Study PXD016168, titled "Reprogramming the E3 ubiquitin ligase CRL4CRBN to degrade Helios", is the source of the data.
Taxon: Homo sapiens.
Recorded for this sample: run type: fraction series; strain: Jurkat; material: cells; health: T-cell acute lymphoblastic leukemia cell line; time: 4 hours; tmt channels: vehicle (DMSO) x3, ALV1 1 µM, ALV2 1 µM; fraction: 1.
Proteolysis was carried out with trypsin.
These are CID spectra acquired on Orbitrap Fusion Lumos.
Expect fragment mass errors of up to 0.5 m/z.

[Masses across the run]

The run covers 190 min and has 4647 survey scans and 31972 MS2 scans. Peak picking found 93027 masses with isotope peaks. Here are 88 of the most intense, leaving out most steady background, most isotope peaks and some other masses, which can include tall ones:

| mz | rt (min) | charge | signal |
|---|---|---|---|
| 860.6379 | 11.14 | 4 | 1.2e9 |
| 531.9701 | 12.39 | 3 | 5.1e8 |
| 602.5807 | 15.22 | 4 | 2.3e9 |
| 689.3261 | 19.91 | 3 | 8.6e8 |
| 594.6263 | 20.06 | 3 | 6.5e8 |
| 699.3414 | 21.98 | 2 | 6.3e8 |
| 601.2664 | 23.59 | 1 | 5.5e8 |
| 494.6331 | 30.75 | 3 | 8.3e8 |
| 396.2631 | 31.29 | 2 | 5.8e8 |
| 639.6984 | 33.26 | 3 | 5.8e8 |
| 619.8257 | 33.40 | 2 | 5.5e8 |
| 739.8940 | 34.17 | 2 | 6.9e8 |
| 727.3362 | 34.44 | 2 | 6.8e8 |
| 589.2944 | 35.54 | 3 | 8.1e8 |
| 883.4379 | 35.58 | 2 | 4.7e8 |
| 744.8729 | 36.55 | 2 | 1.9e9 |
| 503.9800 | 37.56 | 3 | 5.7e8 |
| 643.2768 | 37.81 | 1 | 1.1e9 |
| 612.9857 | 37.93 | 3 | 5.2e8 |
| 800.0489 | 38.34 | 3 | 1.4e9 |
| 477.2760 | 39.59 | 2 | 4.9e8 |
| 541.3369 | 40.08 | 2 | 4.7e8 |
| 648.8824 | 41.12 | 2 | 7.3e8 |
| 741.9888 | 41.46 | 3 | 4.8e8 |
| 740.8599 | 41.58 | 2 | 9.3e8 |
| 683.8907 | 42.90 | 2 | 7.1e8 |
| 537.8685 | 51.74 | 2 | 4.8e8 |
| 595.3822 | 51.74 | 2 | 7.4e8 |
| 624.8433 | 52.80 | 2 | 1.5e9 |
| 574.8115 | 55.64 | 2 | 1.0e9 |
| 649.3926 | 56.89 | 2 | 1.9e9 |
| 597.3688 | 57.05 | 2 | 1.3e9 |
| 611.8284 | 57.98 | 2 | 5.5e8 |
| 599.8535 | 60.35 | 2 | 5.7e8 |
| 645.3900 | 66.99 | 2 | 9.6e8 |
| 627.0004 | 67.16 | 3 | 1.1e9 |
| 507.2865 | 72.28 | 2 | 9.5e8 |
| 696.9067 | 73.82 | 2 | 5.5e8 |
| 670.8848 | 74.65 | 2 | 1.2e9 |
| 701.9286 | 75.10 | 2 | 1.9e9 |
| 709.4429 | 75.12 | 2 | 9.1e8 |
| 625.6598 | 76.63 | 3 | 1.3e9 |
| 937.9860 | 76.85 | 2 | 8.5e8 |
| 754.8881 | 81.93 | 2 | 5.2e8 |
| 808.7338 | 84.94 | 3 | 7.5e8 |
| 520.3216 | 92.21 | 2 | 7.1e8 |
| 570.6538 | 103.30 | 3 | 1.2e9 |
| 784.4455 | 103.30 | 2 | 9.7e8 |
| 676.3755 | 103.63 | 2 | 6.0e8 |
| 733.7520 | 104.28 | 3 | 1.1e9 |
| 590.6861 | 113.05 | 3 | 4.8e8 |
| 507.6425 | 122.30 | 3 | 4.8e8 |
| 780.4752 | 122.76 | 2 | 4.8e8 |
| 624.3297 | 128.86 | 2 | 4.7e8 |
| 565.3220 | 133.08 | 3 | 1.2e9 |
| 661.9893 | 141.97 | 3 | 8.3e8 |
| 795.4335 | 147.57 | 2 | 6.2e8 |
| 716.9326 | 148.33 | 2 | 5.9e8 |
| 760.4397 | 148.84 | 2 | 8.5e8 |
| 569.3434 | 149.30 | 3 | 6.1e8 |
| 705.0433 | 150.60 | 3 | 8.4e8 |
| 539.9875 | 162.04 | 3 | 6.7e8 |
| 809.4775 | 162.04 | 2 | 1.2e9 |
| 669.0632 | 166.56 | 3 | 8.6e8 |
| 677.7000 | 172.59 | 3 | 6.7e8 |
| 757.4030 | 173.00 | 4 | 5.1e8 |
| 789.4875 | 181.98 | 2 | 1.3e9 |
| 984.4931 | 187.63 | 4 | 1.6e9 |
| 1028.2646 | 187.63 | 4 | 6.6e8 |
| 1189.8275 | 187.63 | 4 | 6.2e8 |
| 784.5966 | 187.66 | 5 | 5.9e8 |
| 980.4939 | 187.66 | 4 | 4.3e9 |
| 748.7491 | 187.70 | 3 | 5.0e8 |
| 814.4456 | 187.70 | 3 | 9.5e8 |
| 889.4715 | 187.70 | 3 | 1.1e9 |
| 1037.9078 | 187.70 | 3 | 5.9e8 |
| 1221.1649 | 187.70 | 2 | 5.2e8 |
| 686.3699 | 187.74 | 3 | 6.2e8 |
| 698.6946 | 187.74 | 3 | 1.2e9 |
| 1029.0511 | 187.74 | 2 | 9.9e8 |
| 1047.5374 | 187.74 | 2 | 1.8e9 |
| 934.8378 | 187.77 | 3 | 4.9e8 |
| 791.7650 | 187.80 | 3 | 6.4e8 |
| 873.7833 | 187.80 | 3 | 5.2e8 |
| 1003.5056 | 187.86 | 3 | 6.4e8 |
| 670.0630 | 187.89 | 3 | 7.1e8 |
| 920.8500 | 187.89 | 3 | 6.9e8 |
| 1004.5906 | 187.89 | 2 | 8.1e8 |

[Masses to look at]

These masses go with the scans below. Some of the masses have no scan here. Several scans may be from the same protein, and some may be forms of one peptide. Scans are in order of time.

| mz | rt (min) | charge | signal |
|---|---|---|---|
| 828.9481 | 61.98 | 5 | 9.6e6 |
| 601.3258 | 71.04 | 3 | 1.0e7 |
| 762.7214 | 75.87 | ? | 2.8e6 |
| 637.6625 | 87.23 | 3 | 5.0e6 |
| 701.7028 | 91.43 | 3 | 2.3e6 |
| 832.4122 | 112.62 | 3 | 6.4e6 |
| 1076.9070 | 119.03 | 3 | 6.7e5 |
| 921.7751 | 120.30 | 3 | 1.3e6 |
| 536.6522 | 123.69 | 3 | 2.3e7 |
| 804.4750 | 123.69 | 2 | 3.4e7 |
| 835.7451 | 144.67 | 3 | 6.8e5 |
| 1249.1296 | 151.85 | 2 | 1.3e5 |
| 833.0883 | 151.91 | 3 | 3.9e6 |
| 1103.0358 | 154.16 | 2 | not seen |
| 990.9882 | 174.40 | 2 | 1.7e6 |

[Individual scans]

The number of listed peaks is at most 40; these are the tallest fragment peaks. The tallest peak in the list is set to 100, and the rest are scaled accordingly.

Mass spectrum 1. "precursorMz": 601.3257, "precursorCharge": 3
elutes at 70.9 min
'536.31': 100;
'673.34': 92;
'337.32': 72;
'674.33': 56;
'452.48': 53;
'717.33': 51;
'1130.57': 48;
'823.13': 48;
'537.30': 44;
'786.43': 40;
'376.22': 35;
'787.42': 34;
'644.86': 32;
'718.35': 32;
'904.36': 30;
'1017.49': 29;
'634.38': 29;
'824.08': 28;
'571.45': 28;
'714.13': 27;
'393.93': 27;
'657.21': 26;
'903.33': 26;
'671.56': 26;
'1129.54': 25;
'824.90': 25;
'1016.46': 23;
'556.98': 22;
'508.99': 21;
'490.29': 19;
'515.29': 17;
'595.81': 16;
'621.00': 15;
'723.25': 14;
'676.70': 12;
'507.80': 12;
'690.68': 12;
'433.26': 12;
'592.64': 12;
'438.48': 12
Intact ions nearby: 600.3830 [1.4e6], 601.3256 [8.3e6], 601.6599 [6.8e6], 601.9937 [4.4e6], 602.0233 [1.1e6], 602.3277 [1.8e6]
Ion assignments: y(3)^2+ at 337.32, y(1) at 376.22, y(4)^2+ at 393.93, b(5)^2+ at 452.48, a(2) at 490.29, b(6)^2+ at 508.99, y(2) at 536.31, y(2) isotope at 537.30, y(3) at 673.34, b(9)^2+ at 714.13, b(4) at 717.33, y(9)^2+ at 723.25, y(4) at 786.43, b(5) at 903.33, b(6) at 1016.46, b(7) at 1129.54
Proposed peptide: (tmt)-QC(cam)AQWLIHC(cam)K(tmt), 99%

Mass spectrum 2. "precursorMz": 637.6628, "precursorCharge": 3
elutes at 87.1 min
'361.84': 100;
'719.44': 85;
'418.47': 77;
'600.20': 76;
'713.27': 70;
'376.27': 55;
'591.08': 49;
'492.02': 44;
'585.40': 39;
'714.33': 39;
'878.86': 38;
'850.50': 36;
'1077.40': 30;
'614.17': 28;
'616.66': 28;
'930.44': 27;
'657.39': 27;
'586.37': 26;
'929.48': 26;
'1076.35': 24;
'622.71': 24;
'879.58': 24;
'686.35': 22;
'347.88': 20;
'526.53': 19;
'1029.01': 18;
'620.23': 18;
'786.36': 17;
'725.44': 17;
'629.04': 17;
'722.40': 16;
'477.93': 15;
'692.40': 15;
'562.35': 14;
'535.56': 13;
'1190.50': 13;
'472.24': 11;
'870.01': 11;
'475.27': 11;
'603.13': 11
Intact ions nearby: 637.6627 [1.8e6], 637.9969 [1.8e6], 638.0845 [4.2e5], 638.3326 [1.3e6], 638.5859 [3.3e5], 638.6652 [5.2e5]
Ion assignments: b(4)^2+ at 361.84, b(5)^2+ at 418.47, b(2) at 472.24, b(6)^2+ at 492.02, b(7)-H2O^2+ at 526.53, b(7)^2+ at 535.56, b(3) at 585.40, b(8)-H2O^2+ at 591.08, b(8)^2+ at 600.20, y(6) at 713.27, y(6) isotope at 714.33, b(4) at 722.40, b(11)^2+ at 786.36, b(13)^2+ at 878.86, y(8) at 929.48, y(9) at 1076.35
Proposed peptide: (tmt)-NQIHLFSEPQFQGH, 99%

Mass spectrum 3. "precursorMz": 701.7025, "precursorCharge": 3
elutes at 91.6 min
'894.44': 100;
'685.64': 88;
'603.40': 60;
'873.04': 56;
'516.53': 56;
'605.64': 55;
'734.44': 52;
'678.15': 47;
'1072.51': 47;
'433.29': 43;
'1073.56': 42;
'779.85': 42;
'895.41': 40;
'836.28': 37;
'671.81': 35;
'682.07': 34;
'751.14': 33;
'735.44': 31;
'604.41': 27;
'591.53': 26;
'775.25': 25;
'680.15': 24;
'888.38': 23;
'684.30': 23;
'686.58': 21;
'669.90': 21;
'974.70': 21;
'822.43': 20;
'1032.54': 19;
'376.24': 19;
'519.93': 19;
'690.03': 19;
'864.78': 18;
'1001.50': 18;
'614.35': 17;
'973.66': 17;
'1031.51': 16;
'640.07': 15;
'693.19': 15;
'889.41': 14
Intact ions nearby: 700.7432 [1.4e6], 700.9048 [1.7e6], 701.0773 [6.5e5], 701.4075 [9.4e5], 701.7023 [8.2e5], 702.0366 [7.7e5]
Ion assignments: y(1) at 376.24, y(2) at 433.29, y(4) at 603.40, y(4) isotope at 604.41, b(10)^2+ at 605.64, b(11)^2+ at 685.64, y(5) at 734.44, y(5) isotope at 735.44, b(12)^2+ at 751.14, b(6) at 775.25, b(13)^2+ at 779.85, b(14)^2+ at 836.28, b(15)^2+ at 864.78, b(7) at 888.38, b(7) isotope at 889.41, y(6) at 894.44, y(6) isotope at 895.41, b(8) at 1001.50, y(7) at 1031.51, b(9) at 1072.51
Proposed peptide: (tmt)-SPGSGC(cam)ILAHC(cam)MGLGK(tmt), 99%

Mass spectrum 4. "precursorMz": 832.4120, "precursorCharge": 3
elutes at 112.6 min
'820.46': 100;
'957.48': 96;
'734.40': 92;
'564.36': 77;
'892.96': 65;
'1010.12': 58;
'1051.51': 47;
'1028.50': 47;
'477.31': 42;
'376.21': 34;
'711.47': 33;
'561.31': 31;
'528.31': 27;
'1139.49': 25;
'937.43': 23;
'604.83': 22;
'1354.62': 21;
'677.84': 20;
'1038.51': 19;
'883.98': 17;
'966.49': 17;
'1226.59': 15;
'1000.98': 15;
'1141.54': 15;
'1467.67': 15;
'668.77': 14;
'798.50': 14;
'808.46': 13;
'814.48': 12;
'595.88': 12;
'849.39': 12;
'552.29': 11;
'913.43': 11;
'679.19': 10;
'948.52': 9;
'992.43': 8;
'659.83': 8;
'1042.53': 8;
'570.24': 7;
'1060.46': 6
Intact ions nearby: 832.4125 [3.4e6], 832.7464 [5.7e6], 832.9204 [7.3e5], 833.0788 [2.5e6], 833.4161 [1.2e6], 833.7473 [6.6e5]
Ion assignments: y(1) at 376.21, y(2) at 477.31, y(3) at 564.36, b(8)^2+ at 570.24, b(9)-H2O^2+ at 604.83, b(10)-H2O^2+ at 668.77, b(10)^2+ at 677.84, y(10)^2+ or b(4) at 679.19, y(4) at 711.47, b(11)^2+ at 734.40, y(5) at 798.50, b(5) at 808.46, b(13)^2+ at 849.39, b(14)-H2O^2+ at 883.98, b(14)^2+ at 892.96, y(6) at 913.43, b(6) at 937.43, b(15)-H2O^2+ at 957.48, b(15)^2+ at 966.49, b(16)-H2O^2+ at 1000.98, b(16)^2+ at 1010.12, y(7) at 1028.50, b(7) at 1038.51, b(17)-H2O^2+ at 1051.51, b(17)^2+ at 1060.46, b(8) at 1139.49, y(8) at 1141.54, b(9) at 1226.59, b(10) at 1354.62, b(11) at 1467.67
Proposed peptide: (tmt)-SQSFEETTSQIDDSFSTK(tmt), 99%

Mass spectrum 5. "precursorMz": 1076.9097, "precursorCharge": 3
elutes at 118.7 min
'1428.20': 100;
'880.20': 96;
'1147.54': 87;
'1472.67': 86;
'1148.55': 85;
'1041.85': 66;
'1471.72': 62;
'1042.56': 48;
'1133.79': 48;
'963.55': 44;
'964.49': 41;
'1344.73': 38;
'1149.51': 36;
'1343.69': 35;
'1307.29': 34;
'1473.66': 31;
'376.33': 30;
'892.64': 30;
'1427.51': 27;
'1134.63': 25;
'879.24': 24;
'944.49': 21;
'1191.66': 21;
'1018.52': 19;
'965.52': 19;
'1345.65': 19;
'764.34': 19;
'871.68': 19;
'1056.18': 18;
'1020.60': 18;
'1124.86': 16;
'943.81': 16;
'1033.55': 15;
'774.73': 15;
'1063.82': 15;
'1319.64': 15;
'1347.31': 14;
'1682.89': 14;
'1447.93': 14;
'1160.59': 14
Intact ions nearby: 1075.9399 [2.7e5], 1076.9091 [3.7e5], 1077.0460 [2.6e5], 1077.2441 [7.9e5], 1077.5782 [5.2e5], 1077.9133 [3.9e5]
Ion assignments: y(1) at 376.33, y(4) at 764.34, y(11)^2+ at 774.73, y(5) at 892.64, y(14)^2+ at 943.81, y(6) at 963.55, b(7) at 1018.52, y(16)^2+ at 1041.85, b(18)-H2O^2+ at 1124.86, b(18)^2+ at 1133.79, b(8) at 1147.54, b(19)-H2O^2+ or b(19)-NH3^2+ at 1160.59, b(10) at 1343.69, b(23)^2+ at 1427.51, b(11) at 1471.72
Proposed peptide: (tmt)-NPSTNFQEPVQPLTQQQVAQM(ox)QLK(tmt), 90%

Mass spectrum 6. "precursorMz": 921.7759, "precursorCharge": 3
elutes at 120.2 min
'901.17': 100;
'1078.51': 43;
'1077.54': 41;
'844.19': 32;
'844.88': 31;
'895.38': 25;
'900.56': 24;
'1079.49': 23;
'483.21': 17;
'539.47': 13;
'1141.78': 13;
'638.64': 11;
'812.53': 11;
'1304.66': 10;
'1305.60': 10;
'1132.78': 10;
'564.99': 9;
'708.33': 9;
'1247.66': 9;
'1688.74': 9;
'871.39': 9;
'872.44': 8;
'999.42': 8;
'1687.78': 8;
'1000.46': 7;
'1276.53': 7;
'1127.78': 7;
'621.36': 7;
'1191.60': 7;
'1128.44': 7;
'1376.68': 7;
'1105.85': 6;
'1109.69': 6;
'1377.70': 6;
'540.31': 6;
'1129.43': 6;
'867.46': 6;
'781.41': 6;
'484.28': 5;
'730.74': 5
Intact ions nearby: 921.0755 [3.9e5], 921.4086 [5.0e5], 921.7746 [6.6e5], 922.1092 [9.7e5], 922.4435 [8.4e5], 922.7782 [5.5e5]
Ion assignments: y(4) at 483.21, y(4) isotope at 484.28, y(9)^2+ at 539.47, b(7)^2+ at 564.99, b(3) at 621.36, b(4) at 708.33, b(12)^2+ at 844.19, y(7) at 867.46, b(5) at 871.39, b(6) at 999.42, y(9) at 1077.54, b(7) at 1128.44, b(7) isotope at 1129.43, y(11) at 1304.66, y(11) isotope at 1305.60
Proposed peptide: (tmt)-DEFSYQEM(ox)IANLPLC(cam)SHPNPR, 90%

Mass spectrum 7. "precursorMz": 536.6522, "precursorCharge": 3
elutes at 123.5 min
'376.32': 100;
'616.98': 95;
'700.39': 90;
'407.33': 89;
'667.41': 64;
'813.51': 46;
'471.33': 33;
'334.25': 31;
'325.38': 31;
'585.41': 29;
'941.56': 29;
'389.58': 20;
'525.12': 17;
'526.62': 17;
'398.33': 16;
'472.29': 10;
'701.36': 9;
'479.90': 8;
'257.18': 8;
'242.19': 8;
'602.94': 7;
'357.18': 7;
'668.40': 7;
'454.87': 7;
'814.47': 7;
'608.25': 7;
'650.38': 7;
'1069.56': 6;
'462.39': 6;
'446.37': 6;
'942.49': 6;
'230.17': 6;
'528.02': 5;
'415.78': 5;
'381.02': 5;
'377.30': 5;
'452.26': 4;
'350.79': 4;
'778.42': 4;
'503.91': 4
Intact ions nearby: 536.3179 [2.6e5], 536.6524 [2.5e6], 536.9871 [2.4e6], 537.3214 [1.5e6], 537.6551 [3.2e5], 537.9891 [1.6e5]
Ion assignments: y(3)^2+ at 334.25, b(4)^2+ at 350.79, y(1) at 376.32, y(1) isotope at 377.30, y(4)-NH3^2+ or y(4)-H2O^2+ at 389.58, y(4)^2+ or b(5)-H2O^2+ at 398.33, b(5)^2+ at 407.33, y(5)^2+ at 454.87, b(6)-H2O^2+ at 462.39, b(6)^2+ at 471.33, b(7)-H2O^2+ at 526.62, b(3) at 585.41, b(8)^2+ at 616.98, y(3)-NH3 at 650.38, y(3) at 667.41, y(3) isotope at 668.40, b(4) at 700.39, b(4) isotope at 701.36, y(4)-NH3 at 778.42, b(5) at 813.51, b(5) isotope at 814.47, b(6) at 941.56, b(6) isotope at 942.49, b(7) at 1069.56
Proposed peptide: (tmt)-EIIDLQQYK(tmt), 99%

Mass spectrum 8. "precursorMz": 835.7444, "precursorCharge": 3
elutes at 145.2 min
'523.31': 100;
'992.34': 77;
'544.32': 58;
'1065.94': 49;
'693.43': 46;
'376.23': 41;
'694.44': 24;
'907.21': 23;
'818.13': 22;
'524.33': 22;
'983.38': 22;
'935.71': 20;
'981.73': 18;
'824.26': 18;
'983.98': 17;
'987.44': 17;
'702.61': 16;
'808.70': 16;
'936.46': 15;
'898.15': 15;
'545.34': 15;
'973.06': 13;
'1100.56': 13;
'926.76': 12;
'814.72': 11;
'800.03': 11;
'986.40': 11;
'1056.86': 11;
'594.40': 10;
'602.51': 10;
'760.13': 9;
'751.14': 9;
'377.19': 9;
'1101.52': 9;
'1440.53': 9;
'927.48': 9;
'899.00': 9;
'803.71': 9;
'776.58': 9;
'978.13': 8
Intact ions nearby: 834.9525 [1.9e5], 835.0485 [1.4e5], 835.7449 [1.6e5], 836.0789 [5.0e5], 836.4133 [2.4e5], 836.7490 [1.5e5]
Ion assignments: y(1) at 376.23, y(1) isotope at 377.19, y(2) at 523.31, y(2) isotope at 524.33, b(3) at 544.32, b(3) isotope at 545.34, b(9)^2+ at 594.40, y(8)^2+ at 602.51, y(4) at 693.43, y(4) isotope at 694.44, b(11)^2+ at 702.61, b(12)^2+ or y(11)^2+ at 760.13, b(13)-H2O^2+ at 824.26, b(14)-H2O^2+ at 898.15, b(14)^2+ at 907.21, b(15)^2+ at 935.71, y(15)^2+ at 981.73, b(7) at 986.40, y(6) at 987.44, b(16)^2+ at 992.34, b(17)^2+ at 1065.94, b(8) at 1100.56, b(8) isotope at 1101.52
Proposed peptide: (tmt)-SNLPNC(cam)ANSDTDFM(ox)GLFK(tmt), 90%

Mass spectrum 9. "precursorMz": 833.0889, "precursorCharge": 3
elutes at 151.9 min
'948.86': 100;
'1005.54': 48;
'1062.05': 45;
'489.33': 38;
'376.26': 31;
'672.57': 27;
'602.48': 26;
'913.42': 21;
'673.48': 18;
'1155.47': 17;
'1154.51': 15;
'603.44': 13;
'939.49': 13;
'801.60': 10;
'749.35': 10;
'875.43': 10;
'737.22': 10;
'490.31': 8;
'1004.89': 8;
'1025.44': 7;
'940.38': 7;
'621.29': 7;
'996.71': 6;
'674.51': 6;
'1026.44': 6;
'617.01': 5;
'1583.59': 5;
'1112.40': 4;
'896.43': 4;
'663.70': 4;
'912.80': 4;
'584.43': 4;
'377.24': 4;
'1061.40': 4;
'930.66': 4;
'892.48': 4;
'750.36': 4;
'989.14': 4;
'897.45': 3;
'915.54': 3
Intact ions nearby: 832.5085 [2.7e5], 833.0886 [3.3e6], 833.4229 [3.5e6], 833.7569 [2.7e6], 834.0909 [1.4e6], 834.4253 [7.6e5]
Ion assignments: y(1) at 376.26, y(1) isotope at 377.24, y(2) at 489.33, y(2) isotope at 490.31, y(3)-H2O at 584.43, y(3) at 602.48, y(3) isotope at 603.44, b(6) at 621.29, y(10)^2+ at 672.57, y(4) at 673.48, y(4) isotope at 674.51, y(11)^2+ at 737.22, b(7) at 749.35, b(7) isotope at 750.36, y(5) or y(12)^2+ at 801.60, y(13)^2+ at 875.43, b(8) at 896.43, b(16)^2+ at 912.80, y(6) at 915.54, b(17)^2+ at 948.86, b(18)^2+ at 1004.89, b(9) at 1025.44, b(9) isotope at 1026.44, b(10) at 1154.51
Proposed peptide: TGEAYVQFEEPEMANQALLK(tmt), 99%

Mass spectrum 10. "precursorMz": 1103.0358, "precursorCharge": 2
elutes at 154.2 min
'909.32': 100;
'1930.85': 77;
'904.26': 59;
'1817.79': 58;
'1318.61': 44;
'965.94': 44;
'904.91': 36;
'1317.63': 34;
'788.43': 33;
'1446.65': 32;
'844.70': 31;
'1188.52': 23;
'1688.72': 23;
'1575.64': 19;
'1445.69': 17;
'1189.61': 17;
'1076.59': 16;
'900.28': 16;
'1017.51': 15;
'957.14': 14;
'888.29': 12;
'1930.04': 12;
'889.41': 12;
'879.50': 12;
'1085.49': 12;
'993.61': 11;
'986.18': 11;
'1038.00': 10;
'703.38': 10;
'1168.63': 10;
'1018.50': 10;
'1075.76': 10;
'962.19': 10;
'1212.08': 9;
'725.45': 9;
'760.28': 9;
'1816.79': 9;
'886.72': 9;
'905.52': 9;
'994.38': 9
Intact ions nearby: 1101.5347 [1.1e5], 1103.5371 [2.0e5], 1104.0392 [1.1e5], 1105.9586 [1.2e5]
Ion assignments: b(4) at 703.38, y(6) or b(5) at 760.28, y(7) at 888.29, y(8) at 1017.51, y(8) isotope at 1018.50, b(9) at 1188.52, b(9) isotope at 1189.61, b(10) at 1317.63, y(12) or b(11) at 1445.69, b(14) at 1816.79, b(15) at 1930.04
Proposed peptide: (tmt)-QESEGSDLLEQELEIQE, 90%

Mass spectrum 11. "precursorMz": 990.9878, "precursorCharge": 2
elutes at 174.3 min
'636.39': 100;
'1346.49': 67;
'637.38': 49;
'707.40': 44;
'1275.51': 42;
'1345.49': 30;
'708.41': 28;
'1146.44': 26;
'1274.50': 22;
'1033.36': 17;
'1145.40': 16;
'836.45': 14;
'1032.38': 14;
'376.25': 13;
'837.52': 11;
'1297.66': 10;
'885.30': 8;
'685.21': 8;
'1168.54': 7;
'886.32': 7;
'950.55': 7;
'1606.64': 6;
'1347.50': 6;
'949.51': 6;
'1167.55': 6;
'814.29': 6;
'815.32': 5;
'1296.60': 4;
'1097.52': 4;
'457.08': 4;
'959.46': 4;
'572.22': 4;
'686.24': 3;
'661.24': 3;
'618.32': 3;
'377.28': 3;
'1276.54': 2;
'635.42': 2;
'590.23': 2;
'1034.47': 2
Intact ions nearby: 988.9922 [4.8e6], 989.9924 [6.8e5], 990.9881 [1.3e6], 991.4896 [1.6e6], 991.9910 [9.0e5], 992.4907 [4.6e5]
Ion assignments: y(1) at 376.25, y(1) isotope at 377.28, b(4) at 457.08, b(5) at 572.22, y(3)-H2O at 618.32, y(3) at 636.39, y(3) isotope at 637.38, b(6) at 685.21, b(6) isotope at 686.24, y(4) at 707.40, b(7) at 814.29, y(5) at 836.45, b(8) at 885.30, y(6) at 949.51, b(9) at 1032.38, b(10) at 1145.40, y(8) at 1167.55, b(11) at 1274.50, y(9) at 1296.60, b(12) at 1345.49
Proposed peptide: (ac)-ADDIDIEAM(ox)LEAPYK(tmt), 99%

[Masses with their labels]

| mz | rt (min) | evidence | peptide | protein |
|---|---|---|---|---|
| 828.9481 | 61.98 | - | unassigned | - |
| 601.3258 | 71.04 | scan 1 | (tmt)-QC(cam)AQWLIHC(cam)K(tmt) | VAV3 |
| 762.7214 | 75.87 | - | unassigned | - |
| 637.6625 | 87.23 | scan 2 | (tmt)-NQIHLFSEPQFQGH | CRYBG1 |
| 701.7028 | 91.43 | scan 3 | (tmt)-SPGSGC(cam)ILAHC(cam)MGLGK(tmt) | ATRX |
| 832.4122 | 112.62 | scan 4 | (tmt)-SQSFEETTSQIDDSFSTK(tmt) | CRYBG1 |
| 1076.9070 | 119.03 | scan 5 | (tmt)-NPSTNFQEPVQPLTQQQVAQM(ox)QLK(tmt) | SRM |
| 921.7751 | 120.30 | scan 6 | (tmt)-DEFSYQEM(ox)IANLPLC(cam)SHPNPR | SRM |
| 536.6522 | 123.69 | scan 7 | (tmt)-EIIDLQQYK(tmt) | VAV3 |
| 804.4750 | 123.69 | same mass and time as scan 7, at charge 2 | (tmt)-EIIDLQQYK(tmt) | VAV3 |
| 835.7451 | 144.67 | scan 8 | (tmt)-SNLPNC(cam)ANSDTDFM(ox)GLFK(tmt) | CRYBG1 |
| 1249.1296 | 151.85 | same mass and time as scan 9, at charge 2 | TGEAYVQFEEPEMANQALLK(tmt) | GRSF1 |
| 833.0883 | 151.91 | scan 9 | TGEAYVQFEEPEMANQALLK(tmt) | GRSF1 |
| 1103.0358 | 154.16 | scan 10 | (tmt)-QESEGSDLLEQELEIQE | a variant or close relative of VPS13C |
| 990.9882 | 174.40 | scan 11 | (ac)-ADDIDIEAM(ox)LEAPYK(tmt) | RBM39 |

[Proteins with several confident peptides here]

- Scans 1 and 7: 2 peptides of Guanine nucleotide exchange factor VAV3 (VAV3, Q9UKW4). These scans cover residues 6-15 and 443-451 of its 847 residues.
- Scans 2, 4 and 8: 3 peptides of Beta/gamma crystallin domain-containing protein 1 (CRYBG1, Q9Y4K1). These scans cover residues 1379-1396 and 1823-1854 of its 2131 residues.
- Scans 5 and 6: 2 peptides of Spermidine synthase (SRM, P19623). These scans cover residues 75-95 and 254-277 of its 302 residues.